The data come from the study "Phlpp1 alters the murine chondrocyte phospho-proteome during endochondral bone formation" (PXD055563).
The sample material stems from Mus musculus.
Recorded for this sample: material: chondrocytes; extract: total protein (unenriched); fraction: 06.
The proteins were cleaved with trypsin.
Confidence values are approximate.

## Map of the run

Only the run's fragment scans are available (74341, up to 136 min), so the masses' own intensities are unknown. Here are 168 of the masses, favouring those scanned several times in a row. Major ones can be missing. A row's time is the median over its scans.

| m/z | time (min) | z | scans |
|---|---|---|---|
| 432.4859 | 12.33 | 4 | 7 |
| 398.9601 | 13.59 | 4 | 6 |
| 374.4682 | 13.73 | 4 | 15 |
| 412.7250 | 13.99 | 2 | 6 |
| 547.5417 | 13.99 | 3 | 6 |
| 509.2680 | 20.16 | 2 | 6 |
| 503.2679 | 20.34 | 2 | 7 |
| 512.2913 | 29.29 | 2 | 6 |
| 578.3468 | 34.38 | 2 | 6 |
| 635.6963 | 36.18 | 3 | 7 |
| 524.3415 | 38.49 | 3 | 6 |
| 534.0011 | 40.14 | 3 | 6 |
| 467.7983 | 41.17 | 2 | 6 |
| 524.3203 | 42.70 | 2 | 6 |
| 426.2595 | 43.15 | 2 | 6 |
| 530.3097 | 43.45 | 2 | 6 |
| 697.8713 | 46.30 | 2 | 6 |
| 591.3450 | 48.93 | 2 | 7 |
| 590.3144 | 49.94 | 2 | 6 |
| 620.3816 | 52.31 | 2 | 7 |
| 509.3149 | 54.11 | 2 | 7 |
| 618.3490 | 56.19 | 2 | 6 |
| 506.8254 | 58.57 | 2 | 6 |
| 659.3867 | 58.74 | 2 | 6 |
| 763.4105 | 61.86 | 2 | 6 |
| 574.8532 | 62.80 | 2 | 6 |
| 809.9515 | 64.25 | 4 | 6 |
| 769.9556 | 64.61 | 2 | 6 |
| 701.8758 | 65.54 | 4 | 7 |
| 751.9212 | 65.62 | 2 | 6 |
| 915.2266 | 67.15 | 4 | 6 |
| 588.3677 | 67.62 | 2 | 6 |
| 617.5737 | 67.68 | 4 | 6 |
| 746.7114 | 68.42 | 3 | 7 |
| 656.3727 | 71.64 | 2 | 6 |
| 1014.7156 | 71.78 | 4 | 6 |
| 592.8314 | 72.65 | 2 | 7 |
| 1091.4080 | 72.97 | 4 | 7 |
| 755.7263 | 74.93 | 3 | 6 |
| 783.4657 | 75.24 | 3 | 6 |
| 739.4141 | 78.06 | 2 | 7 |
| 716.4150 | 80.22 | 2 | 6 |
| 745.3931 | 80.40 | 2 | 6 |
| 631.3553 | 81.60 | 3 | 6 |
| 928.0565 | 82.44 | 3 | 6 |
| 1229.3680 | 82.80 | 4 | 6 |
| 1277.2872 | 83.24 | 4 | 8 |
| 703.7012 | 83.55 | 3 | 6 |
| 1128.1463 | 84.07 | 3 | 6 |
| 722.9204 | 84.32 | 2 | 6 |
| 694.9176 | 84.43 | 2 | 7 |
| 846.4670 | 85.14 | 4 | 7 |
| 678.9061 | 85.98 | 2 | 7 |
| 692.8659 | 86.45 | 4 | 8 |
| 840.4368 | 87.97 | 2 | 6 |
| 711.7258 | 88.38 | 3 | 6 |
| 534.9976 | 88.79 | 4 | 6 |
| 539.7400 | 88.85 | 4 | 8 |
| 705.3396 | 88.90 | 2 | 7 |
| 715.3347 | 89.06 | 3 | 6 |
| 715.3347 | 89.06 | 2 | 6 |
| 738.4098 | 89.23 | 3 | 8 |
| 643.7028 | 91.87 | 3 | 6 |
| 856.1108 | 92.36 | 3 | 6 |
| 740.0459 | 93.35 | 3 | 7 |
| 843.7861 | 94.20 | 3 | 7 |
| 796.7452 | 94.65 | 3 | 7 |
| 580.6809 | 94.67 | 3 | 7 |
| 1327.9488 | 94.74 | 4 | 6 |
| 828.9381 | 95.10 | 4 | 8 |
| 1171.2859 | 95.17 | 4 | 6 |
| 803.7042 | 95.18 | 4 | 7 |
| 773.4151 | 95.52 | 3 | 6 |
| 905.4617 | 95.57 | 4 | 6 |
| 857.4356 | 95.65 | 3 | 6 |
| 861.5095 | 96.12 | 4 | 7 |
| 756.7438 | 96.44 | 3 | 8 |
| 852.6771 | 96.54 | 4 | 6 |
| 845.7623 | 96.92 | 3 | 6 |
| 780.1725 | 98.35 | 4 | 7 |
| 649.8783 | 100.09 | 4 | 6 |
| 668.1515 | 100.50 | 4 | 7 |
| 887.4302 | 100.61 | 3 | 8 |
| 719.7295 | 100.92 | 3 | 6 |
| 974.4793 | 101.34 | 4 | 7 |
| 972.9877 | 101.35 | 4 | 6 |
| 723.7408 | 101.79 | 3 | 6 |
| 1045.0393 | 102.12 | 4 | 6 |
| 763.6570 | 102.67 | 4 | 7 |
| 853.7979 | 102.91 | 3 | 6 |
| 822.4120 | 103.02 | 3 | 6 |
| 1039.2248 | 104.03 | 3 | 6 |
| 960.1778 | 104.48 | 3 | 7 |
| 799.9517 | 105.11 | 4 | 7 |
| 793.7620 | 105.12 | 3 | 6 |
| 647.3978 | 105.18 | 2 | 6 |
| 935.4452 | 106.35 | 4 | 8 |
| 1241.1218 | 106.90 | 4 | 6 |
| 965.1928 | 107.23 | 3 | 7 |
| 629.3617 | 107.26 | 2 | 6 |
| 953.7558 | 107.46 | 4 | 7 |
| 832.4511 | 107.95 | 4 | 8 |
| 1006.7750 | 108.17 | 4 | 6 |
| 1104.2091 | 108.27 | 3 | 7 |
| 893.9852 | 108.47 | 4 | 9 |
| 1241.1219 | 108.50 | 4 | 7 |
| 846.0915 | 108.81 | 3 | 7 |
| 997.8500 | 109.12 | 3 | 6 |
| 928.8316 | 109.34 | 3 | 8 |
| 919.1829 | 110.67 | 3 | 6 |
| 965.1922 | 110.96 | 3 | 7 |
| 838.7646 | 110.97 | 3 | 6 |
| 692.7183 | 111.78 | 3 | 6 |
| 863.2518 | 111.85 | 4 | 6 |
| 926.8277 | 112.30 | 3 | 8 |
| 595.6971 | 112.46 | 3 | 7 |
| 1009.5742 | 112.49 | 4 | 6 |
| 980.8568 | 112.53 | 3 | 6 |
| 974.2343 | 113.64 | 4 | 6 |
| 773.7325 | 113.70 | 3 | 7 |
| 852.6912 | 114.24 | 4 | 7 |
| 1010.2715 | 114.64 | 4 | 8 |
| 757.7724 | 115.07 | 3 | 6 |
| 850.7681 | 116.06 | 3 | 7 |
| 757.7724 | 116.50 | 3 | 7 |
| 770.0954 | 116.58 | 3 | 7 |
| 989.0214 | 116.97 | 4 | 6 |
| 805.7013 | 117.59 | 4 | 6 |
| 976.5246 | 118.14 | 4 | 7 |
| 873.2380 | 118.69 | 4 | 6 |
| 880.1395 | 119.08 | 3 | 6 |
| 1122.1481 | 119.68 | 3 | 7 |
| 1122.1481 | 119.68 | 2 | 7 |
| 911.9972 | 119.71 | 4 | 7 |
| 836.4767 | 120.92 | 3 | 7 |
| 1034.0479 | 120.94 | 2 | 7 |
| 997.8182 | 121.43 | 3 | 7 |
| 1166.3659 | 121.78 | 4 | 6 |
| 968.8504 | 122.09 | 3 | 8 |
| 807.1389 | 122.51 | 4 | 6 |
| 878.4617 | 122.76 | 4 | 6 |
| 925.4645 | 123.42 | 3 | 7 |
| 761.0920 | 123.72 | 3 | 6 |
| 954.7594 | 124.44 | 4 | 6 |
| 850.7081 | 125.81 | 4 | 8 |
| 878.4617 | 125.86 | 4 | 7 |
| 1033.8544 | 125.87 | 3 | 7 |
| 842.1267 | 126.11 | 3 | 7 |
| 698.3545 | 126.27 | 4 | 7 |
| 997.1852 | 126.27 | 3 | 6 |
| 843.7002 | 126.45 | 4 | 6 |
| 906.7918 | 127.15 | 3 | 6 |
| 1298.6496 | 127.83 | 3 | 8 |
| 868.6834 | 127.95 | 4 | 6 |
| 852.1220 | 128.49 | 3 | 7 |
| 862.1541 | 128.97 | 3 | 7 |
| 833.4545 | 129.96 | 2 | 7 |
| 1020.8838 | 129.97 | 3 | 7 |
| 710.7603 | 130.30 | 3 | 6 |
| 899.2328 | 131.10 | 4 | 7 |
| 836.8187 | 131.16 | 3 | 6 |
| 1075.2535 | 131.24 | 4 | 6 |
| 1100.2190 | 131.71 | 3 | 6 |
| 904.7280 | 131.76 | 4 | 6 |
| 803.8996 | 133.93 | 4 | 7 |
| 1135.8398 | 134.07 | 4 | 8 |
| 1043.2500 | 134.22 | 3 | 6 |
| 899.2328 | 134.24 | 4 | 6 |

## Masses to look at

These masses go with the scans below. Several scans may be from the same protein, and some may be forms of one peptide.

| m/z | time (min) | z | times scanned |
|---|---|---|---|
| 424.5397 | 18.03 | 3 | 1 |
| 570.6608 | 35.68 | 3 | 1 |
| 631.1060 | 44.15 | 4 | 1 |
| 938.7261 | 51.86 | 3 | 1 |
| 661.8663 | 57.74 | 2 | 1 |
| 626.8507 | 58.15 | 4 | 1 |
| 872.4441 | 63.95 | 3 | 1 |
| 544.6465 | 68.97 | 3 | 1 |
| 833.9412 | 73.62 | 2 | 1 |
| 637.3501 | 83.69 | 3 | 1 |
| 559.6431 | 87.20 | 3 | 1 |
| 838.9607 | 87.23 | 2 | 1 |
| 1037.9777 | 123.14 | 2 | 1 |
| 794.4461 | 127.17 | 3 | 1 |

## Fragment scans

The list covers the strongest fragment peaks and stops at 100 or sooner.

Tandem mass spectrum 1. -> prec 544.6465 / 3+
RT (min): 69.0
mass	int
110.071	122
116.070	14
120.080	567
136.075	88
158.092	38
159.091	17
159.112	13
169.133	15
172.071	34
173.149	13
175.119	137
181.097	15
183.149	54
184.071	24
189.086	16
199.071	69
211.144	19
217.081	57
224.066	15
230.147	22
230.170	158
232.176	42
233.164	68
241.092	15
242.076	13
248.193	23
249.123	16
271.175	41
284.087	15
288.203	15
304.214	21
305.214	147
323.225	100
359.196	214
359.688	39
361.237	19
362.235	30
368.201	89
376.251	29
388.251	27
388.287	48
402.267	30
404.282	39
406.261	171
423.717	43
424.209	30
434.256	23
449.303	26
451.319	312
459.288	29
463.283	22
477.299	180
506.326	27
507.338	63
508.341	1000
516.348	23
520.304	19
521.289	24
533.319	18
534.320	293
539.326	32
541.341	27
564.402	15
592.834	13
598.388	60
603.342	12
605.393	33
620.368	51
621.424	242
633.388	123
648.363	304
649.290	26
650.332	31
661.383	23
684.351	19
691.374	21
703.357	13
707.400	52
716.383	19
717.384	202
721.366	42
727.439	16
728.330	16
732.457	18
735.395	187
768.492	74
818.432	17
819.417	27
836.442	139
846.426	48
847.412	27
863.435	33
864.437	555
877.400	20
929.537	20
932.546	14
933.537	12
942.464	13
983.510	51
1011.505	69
Matches:
1. (+304.21)-TAGNSEFLGK(+304.21) | high, 99%
Protein: Eukaryotic translation initiation factor 4 gamma 2 (Eif4g2, Q62448)
Fragment ions:
508.341 y2
120.080 immonium F
864.437 b6
451.319 y1
648.363 b4
534.320 b3
621.424 y3
717.384 b5-18
735.395 b5
477.299 b2
406.261 b1
305.214 tag ion
836.442 a6
768.492 y4
1011.505 b7
199.071 int(SE-18)
217.081 int(SE)
707.400 a5
620.368 a4
983.510 a7
846.426 b6-18
172.071 int(GN)
459.288 b2-18
847.412 b6-17
506.326 a3
449.303 a2
189.086 int(SE-28)

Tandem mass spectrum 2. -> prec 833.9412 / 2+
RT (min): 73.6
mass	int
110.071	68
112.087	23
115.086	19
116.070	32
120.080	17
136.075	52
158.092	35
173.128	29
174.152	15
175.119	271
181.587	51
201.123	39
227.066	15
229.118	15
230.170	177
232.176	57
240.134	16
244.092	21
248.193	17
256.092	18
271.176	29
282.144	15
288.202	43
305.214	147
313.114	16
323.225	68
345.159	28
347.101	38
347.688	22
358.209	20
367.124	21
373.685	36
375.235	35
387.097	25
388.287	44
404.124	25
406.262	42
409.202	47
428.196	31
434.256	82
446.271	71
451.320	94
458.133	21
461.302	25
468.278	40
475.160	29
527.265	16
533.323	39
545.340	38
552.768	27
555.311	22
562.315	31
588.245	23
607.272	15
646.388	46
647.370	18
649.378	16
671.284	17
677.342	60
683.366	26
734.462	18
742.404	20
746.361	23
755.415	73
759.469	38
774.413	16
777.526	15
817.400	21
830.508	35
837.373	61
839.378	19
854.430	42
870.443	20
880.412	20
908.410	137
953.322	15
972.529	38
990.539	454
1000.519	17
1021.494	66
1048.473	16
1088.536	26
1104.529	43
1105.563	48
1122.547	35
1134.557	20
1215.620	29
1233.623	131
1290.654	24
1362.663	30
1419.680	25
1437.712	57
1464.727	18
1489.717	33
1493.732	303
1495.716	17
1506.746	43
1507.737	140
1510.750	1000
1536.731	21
Matches:
1. (+304.21)-EQDC(+57.02)ALTVASLR | high, 99%
Protein: Deubiquitinase OTUD6B (Otud6b, Q8K2H2)
Fragment ions:
990.539 y9
175.119 y1
305.214 tag ion
908.410 b5
1233.623 y11
434.256 b1
446.271 y4
1021.494 b6
837.373 b4
677.342 b3
1105.563 y10
646.388 y6
1104.529 b7-18
288.202 y2
406.262 a1
759.469 y7
972.529 y9-18
347.101 int(DC(+57.02)A)
545.340 y5
1122.547 b7
158.092 y1-17
375.235 y3
830.508 y8
562.315 b2
1362.663 b10-17
271.176 y2-17
1215.620 y11-18
475.160 int(QDC(+57.02)A)
345.159 int(C(+57.02)AL)
1088.536 y10-17
404.124 int(QDC(+57.02))
112.087 immonium R-17
880.412 a5
358.209 y3-17

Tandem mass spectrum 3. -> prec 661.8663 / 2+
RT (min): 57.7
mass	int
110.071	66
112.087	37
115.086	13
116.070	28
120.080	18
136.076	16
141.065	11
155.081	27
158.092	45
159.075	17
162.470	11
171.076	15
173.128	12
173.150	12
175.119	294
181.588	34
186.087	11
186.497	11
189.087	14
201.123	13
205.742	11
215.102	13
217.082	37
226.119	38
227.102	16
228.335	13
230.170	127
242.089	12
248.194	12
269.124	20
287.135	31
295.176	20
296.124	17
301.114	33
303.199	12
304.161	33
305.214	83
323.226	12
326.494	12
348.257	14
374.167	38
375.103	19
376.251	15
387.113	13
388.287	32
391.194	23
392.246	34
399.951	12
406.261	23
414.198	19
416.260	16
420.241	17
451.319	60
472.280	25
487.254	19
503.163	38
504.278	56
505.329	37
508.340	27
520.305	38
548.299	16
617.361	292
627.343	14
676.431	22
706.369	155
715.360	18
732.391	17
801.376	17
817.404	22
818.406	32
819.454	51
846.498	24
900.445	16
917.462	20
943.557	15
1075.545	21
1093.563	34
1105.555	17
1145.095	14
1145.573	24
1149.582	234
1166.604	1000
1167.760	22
Matches:
1. (+304.21)-TNADLLSER | high, 99%
Protein: Cingulin-like protein 1 (Cgnl1, Q6AW69)
Fragment ions:
175.119 y1
617.361 y5
706.369 b4
305.214 tag ion
504.278 y4
819.454 b5
158.092 y1-17
520.305 b2
374.167 y3-17
112.087 immonium R-17
301.114 int(NAD)
304.161 y2
287.135 y2-17
391.194 y3
406.261 b1
917.462 y8
414.198 int(NADL)
487.254 y4-17
715.360 y6-17
732.391 y6
900.445 y8-17

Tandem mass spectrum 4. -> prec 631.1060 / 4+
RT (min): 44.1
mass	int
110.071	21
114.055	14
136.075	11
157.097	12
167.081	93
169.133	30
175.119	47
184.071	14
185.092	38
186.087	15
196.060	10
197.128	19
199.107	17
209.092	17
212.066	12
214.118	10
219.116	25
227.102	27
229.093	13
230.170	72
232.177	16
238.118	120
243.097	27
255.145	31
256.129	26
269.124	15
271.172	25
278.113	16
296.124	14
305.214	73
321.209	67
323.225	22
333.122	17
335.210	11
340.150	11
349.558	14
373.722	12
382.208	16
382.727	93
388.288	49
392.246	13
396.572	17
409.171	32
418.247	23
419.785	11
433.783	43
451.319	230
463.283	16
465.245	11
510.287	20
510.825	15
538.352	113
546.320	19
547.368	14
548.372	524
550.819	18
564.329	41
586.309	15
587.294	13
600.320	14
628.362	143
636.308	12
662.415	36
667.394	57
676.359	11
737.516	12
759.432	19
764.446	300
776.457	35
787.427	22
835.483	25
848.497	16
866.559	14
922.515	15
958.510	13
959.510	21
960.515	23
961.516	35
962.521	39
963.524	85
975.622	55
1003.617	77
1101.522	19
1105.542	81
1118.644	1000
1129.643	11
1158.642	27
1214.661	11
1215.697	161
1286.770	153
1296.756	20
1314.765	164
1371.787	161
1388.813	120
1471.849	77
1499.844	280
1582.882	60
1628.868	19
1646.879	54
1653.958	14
Matches:
1. (+304.21)-K(+304.21)EHDPVGQM(+15.99)VNNPK(+304.21) | high, 99%
Protein: Exportin-2 (Cse1l, Q9ERK4)
Fragment ions:
1118.644 b4
548.372 y2
1499.844 b8
451.319 y1
1314.765 b6
1371.787 b7
1215.697 b5
1286.770 a6
1471.849 a8
1003.617 b3
305.214 tag ion
1582.882 b9-64
975.622 a3
1646.879 b9
433.783 b2(2+)
662.415 y3
776.457 y4
169.133 int(PV-28)
110.071 immonium H
1296.756 b6-18
1628.868 b9-18
759.432 y4-17
197.128 int(PV)
550.819 b4-18(2+)
333.122 int(GQM(+15.99))
382.208 int(PVGQ)
186.087 int(GQ)
866.559 b2
229.093 int(NN)
157.097 int(VG)
737.516 b1
335.210 b3(3+)
214.118 int(VN)

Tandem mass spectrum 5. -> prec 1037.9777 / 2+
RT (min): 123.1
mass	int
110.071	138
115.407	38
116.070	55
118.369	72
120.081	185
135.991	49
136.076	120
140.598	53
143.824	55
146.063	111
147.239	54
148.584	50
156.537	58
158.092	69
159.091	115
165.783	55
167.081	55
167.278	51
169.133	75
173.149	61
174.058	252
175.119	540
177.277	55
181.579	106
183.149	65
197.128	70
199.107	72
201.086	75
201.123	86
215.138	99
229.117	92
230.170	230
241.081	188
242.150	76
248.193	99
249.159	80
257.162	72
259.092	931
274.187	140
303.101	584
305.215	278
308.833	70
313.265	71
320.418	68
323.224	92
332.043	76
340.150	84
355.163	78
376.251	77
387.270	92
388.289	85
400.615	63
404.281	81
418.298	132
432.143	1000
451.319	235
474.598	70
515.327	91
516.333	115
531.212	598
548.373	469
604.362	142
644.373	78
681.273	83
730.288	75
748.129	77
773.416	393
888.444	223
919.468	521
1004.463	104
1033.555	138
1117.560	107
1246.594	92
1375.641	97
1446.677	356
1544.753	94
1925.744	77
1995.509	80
Matches:
1. (+42.01)-MEEVVAEELDDEEQLVR | high, 99%
Protein: Deubiquitinase OTUD6B (Otud6b, Q8K2H2)
Fragment ions:
432.143 b3
531.212 b4
303.101 b2
175.119 y1
773.416 y6
174.058 b1
888.444 y7
274.187 y2
146.063 a1
1544.753 y13
387.270 y3
515.327 y4
644.373 y5
257.162 y2-17
158.092 y1-17

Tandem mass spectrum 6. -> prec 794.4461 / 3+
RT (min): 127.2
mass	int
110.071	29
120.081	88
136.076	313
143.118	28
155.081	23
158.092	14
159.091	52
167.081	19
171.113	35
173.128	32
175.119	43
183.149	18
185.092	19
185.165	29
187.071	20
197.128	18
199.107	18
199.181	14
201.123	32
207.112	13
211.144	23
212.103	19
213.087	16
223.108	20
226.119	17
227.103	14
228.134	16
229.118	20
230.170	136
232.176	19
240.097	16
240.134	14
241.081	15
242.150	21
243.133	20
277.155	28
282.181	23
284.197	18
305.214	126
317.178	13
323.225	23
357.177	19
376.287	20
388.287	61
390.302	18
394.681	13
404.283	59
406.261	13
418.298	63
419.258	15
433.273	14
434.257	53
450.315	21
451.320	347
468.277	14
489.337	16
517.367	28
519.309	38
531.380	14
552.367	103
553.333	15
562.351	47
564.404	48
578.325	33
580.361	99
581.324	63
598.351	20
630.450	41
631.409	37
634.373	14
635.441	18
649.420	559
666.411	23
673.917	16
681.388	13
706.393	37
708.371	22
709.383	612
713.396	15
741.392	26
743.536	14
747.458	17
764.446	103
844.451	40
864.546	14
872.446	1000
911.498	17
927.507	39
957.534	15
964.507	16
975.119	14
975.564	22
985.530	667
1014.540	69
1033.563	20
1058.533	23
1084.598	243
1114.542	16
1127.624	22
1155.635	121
Matches:
1. (+304.21)-EFQYLVAVLSYDPTK(+304.21) | high, 99%
Protein: Thiopurine S-methyltransferase (Tpmt, O55060)
Fragment ions:
872.446 b4
985.530 b5
709.383 b3
649.420 y3
451.320 y1
136.076 immonium Y
1084.598 b6
305.214 tag ion
1155.635 b7
552.367 y2
764.446 y4
120.081 immonium F
1014.540 y6
581.324 b2
434.257 b1
844.451 a4
927.507 y5
631.409 y3-18
171.113 int(VA)
201.123 int(LS)
173.128 int(LS-28)
143.118 int(VA-28)
277.155 int(YL)
1127.624 y7
185.092 int(DP-28)
199.107 int(PT)
284.197 int(LVA)
213.087 int(DP)
957.534 a5
553.333 a2
681.388 a3
406.261 a1

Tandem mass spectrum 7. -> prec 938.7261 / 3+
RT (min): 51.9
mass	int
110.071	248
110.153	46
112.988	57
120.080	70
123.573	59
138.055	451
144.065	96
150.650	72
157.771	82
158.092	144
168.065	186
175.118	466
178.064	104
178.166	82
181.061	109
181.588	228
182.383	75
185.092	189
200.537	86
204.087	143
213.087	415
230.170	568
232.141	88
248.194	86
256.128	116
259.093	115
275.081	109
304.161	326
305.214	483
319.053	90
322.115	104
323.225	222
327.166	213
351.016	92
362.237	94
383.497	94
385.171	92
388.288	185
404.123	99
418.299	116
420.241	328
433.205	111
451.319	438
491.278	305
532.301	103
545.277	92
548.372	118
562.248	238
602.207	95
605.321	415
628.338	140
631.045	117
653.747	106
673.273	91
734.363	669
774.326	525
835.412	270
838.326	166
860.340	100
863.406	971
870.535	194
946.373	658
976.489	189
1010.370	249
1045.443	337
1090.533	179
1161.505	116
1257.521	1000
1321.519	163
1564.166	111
Matches:
1. (+304.21)-DANEELNC(+57.02)QDPDVGDM(+15.99)EEEER | high, 99%
Protein: Leucine-rich repeat flightless-interacting protein 1 (Lrrfip1, Q3UZ39)
Fragment ions:
1257.521 y11-64
863.406 b5
734.363 b4
946.373 y8-64
774.326 y6-64
305.214 tag ion
175.118 y1
605.321 b3
1045.443 y9-64
420.241 b1
304.161 y2
491.278 b2
835.412 a5
1010.370 y8
562.248 y4
976.489 b6
1090.533 b7
838.326 y6
1321.519 y11
158.092 y1-17
433.205 y3
404.123 int(C(+57.02)QD)
673.273 y5-18

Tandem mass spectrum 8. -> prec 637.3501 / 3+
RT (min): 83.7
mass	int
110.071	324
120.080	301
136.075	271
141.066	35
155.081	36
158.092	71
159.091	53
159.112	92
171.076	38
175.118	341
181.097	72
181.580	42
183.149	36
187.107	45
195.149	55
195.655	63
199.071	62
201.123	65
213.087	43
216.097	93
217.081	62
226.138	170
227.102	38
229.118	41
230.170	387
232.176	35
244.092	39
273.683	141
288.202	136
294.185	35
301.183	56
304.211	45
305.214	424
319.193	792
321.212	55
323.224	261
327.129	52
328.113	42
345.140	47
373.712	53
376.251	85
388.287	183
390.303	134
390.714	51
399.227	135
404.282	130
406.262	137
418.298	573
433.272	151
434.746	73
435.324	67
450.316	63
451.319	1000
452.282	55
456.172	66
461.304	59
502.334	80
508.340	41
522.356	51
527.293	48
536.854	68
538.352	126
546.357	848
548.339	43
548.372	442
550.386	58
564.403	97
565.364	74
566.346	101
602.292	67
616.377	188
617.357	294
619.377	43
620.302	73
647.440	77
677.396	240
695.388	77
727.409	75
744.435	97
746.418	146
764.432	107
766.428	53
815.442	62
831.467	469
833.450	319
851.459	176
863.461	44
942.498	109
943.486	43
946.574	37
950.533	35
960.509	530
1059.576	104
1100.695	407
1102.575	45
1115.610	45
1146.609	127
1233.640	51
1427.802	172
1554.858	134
Matches:
1. (+304.21)-IQMSSVESQNTLLR | high, 99%
Protein: TATA element modulatory factor (Tmf1, B9EKI3)
Fragment ions:
546.357 b2
418.298 b1
960.509 y8
831.467 y7
305.214 tag ion
175.118 y1
833.450 b5-18
677.396 b3
616.377 y5
851.459 b5
746.418 b4-18
288.202 y2
390.303 a1
1146.609 y10
942.498 y8-18
764.432 b4
1059.576 y9
744.435 y6
502.334 y4
727.409 y6-17
158.092 y1-17
327.129 int(ESQ-18)
1233.640 y11
345.140 int(ESQ)
943.486 y8-17
950.533 b6

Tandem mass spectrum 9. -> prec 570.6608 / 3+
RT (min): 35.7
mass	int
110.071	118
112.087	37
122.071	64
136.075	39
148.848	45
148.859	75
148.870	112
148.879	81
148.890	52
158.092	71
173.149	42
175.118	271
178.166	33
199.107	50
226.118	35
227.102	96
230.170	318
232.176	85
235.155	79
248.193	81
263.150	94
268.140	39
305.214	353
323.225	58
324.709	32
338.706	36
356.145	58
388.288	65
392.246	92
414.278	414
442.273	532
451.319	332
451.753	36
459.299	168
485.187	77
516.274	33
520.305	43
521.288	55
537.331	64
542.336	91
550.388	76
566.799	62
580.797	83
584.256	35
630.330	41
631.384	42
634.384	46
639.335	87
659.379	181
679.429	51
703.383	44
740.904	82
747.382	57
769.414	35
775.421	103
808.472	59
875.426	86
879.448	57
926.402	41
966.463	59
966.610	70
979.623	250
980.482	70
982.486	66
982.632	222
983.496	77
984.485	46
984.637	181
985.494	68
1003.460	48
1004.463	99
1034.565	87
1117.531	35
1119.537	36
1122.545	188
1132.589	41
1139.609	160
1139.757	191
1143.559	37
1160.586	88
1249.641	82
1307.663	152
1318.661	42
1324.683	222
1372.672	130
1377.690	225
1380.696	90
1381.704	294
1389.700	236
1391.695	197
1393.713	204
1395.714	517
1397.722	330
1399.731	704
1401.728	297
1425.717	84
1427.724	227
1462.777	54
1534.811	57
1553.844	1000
Matches:
1. (+304.21)-SQRPEEEVK(+304.21) | fairly high, 90%
Protein: TATA element modulatory factor (Tmf1, B9EKI3)
Fragment ions:
305.214 tag ion
451.319 y1
659.379 b3-17
392.246 b1
1160.586 b7
1034.565 y6
580.797 b7(2+)
550.388 y2
808.472 y4
679.429 y3
520.305 b2
630.330 b8(2+)
1132.589 a7
1143.559 b7-17
112.087 immonium R-17
451.753 b5(2+)
338.706 b3(2+)
516.274 b6(2+)

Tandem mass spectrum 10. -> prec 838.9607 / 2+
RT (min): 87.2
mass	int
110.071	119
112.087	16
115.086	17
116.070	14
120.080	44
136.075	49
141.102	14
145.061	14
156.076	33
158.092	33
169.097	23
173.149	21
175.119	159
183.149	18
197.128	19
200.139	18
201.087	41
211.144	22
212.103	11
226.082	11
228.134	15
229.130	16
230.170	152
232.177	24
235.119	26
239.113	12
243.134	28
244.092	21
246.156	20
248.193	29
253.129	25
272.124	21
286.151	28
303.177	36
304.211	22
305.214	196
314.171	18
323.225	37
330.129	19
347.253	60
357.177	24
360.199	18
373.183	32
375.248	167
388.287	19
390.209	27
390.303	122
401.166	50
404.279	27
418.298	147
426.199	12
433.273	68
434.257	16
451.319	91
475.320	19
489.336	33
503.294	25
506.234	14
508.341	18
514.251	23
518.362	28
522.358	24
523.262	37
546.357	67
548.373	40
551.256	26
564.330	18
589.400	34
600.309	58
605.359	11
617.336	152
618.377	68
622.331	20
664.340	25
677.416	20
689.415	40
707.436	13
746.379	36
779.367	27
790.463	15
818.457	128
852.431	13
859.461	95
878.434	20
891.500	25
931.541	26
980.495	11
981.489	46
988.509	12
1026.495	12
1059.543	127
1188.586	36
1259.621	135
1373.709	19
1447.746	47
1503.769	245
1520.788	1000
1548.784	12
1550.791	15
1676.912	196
Matches:
1. (+304.21)-IAEAEIENLSGAR | high, 99%
Protein: Deubiquitinase OTUD6B (Otud6b, Q8K2H2)
Fragment ions:
305.214 tag ion
1676.912 precursor
175.119 y1
617.336 y6
418.298 b1
1259.621 y12
818.457 b5
1059.543 y10
390.303 a1
859.461 y8
618.377 b3
600.309 y6-17
401.166 int(AEAE)
689.415 b4
1188.586 y11
303.177 y3
746.379 y7
489.336 b2
158.092 y1-17
373.183 y4-17
286.151 y3-17
390.209 y4
931.541 b6
503.294 y5
357.177 int(IEN)
272.124 int(AEA)
246.156 y2
330.129 int(EAE)
314.171 int(AEI)
229.130 y2-17
112.087 immonium R-17
790.463 a5
988.509 y9

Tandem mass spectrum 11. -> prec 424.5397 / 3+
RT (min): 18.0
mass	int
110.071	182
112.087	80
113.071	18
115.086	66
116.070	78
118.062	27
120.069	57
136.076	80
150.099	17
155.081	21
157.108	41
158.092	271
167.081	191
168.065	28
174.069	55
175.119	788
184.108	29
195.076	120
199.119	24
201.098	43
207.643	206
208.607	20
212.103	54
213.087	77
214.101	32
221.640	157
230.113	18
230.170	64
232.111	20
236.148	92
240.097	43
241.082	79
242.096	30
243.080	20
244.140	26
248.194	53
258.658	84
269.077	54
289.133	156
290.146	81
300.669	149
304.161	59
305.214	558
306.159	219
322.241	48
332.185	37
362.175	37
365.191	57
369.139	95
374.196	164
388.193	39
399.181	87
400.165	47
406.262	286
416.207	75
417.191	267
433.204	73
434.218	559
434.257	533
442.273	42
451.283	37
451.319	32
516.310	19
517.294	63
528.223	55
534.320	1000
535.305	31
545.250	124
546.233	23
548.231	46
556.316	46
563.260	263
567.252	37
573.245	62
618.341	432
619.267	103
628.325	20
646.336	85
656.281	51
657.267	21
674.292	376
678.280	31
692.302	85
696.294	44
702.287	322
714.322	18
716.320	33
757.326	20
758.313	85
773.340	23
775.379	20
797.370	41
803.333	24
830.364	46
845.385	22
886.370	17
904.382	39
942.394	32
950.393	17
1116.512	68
Matches:
1. (+304.21)-EQM(+15.99)EQMR | high, 98%
Protein: Cingulin-like protein 1 (Cgnl1, Q6AW69)
Fragment ions:
534.320 a2
175.119 y1
434.218 y3
305.214 tag ion
434.257 b1
406.262 a1
158.092 y1-17
417.191 y3-17
563.260 y4
306.159 y2
289.133 y2-17
545.250 y4-18
112.087 immonium R-17
416.207 y3-18
157.108 y1-18
546.233 y4-17
Apparently also in the isolation window: (+304.21)-HGGPADEER, charge 3, m/z 424.55; its peaks: y2 304.161, y3 433.204, y4 548.231, b3 556.316, y5 619.267, y6 716.320, y7 773.340, y8 830.364

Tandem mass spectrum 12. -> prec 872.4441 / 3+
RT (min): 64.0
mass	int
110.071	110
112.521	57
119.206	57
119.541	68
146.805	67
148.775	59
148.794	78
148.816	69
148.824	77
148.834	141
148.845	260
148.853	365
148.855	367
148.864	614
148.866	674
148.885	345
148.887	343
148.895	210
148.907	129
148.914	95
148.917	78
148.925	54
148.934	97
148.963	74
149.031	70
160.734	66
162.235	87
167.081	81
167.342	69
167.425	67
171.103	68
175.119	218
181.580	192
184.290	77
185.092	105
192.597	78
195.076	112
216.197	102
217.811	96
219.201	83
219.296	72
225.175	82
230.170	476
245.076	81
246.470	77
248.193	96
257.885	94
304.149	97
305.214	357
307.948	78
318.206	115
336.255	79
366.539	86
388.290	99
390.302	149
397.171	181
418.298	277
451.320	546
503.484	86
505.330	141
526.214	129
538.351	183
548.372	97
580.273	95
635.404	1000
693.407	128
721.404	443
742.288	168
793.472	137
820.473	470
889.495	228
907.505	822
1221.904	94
Matches:
1. (+304.21)-ISSEVSPPSDETDSSSAPSK(+304.21) | fairly high, 90%
Protein: Eukaryotic translation initiation factor 4 gamma 2 (Eif4g2, Q62448)
Fragment ions:
635.404 y3
907.505 b6
451.320 y1
820.473 b5
721.404 b4
305.214 tag ion
418.298 b1
889.495 b6-18
538.351 y2
397.171 int(PPSD)
390.302 a1
505.330 b2
793.472 y5
526.214 int(PPSDE)
693.407 a4
318.206 y3(2+)

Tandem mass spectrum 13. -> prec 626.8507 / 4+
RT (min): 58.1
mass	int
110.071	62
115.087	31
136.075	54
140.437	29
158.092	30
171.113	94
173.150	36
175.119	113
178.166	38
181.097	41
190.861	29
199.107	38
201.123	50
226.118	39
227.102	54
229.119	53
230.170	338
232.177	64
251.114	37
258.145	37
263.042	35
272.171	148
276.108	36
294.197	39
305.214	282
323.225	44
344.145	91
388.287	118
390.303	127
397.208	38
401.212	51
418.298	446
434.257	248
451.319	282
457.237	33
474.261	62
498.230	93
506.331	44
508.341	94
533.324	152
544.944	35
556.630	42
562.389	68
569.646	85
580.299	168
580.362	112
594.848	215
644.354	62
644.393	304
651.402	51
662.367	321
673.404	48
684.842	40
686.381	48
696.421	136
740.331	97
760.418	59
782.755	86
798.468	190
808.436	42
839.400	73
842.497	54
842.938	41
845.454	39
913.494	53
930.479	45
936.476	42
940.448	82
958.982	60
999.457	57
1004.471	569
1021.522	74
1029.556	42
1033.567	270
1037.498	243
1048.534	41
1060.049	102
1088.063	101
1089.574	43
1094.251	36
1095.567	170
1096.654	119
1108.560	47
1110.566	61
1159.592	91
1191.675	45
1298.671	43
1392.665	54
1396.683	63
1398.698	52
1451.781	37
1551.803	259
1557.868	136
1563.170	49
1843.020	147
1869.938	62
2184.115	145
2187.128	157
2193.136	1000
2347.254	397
Matches:
1. (+304.21)-EVEERPDK(+304.21)DFAEK(+304.21) | high, 99%
Protein: Leucine-rich repeat flightless-interacting protein 1 (Lrrfip1, Q3UZ39)
Fragment ions:
662.367 b3
305.214 tag ion
451.319 y1
434.257 b1
798.468 y4
580.299 b7(2+)
533.324 b2
1843.020 y10
1557.868 y8
580.362 y2
498.230 int(ERPD)
1159.592 b7
569.646 b9(3+)
474.261 b5(2+)
644.354 b3-18
760.418 int(PDK(+304.21)D)
913.494 y5
651.402 y3
673.404 y6(2+)
930.479 b5-17
845.454 b9-17(2+)
Apparently also in the isolation window: (+304.21)-IPEPTPTVDSHEPR, charge 3, m/z 627.00; its peaks: y1 175.119, y2 272.171, y3 401.212, b3 644.393, y6 740.331, y7 839.400, b5 842.497, y8 940.448, y9 1037.498

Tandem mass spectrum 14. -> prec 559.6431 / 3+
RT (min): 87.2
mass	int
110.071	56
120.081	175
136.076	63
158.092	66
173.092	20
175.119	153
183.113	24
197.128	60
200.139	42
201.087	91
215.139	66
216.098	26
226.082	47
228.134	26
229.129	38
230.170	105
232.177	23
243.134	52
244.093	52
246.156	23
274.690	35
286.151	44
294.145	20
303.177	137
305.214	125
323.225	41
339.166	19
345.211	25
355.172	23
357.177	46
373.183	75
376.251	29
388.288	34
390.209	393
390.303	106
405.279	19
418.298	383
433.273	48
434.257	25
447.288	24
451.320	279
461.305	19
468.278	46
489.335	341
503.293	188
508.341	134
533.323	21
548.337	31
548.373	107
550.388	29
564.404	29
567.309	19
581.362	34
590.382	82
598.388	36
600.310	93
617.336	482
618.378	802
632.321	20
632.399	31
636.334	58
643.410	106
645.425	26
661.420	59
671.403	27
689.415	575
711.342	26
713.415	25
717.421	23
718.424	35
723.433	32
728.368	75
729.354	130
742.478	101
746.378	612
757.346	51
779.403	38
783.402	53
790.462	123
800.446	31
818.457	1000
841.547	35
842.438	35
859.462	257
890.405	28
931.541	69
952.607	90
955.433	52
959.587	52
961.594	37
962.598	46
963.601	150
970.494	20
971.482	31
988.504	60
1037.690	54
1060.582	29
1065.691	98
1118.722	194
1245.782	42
Same neutral mass as scan 10, at another charge and at about the same time. Recurring here: that scan's y2, y3, y4, y5, y6, y7, y8 and y9.
Matches:
1. (+304.21)-IAEAEIENLSGAR | high, 99%
Protein: Deubiquitinase OTUD6B (Otud6b, Q8K2H2)
Fragment ions:
818.457 b5
618.378 b3
746.378 y7
689.415 b4
617.336 y6
390.209 y4
418.298 b1
489.335 b2
859.462 y8
503.293 y5
175.119 y1
303.177 y3
729.354 y7-17
305.214 tag ion
790.462 a5
390.303 a1
600.310 y6-17
201.087 int(AE)
590.382 a3
373.183 y4-17
728.368 y7-18
931.541 b6
215.139 int(EI-28)
158.092 y1-17
988.504 y9
661.420 a4
243.134 int(EI)
244.093 int(EN)
226.082 int(EN-18)
357.177 int(IEN)
286.151 y3-17
200.139 int(NL-28)
229.129 y2-17
842.438 y8-17
971.482 y9-17
800.446 b5-18
1060.582 b7
671.403 b4-18
228.134 int(NL)
216.098 int(SGA)
246.156 y2
173.092 int(AE-28)
970.494 y9-18
339.166 int(IEN-18)

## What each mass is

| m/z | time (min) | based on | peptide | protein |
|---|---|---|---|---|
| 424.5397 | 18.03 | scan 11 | (+304.21)-EQM(+15.99)EQMR | Cgnl1 |
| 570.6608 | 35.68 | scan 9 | (+304.21)-SQRPEEEVK(+304.21) | Tmf1 |
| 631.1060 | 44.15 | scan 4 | (+304.21)-K(+304.21)EHDPVGQM(+15.99)VNNPK(+304.21) | Cse1l |
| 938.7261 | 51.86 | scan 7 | (+304.21)-DANEELNC(+57.02)QDPDVGDM(+15.99)EEEER | Lrrfip1 |
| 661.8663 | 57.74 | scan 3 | (+304.21)-TNADLLSER | Cgnl1 |
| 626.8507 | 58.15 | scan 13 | (+304.21)-EVEERPDK(+304.21)DFAEK(+304.21) | Lrrfip1 |
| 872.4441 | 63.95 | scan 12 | (+304.21)-ISSEVSPPSDETDSSSAPSK(+304.21) | Eif4g2 |
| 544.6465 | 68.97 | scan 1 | (+304.21)-TAGNSEFLGK(+304.21) | Eif4g2 |
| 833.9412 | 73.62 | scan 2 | (+304.21)-EQDC(+57.02)ALTVASLR | Otud6b |
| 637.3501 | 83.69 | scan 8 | (+304.21)-IQMSSVESQNTLLR | Tmf1 |
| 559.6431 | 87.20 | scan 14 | (+304.21)-IAEAEIENLSGAR | Otud6b |
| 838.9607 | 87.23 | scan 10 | (+304.21)-IAEAEIENLSGAR | Otud6b |
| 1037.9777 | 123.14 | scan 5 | (+42.01)-MEEVVAEELDDEEQLVR | Otud6b |
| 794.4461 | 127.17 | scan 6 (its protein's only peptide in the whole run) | (+304.21)-EFQYLVAVLSYDPTK(+304.21) | Tpmt (rests on one peptide) |

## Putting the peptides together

- Scans 1 and 12: 2 peptides of Eukaryotic translation initiation factor 4 gamma 2 (Eif4g2, Q62448). These scans cover residues 32-41 and 779-798 of its 906 residues.
- Scans 2, 5, 10 and 14: 3 peptides of Deubiquitinase OTUD6B (Otud6b, Q8K2H2). These scans cover residues 1-17, 120-132 and 170-181 of its 294 residues.
- Scans 3 and 11: 2 peptides of Cingulin-like protein 1 (Cgnl1, Q6AW69). These scans cover residues 1078-1086 and 1092-1098 of its 1297 residues.
- Scans 7 and 13: 2 peptides of Leucine-rich repeat flightless-interacting protein 1 (Lrrfip1, Q3UZ39). These scans cover residues 51-63 and 573-593 of its 729 residues.
- Scans 8 and 9: 2 peptides of TATA element modulatory factor (Tmf1, B9EKI3). These scans cover residues 122-130 and 824-837 of its 1091 residues.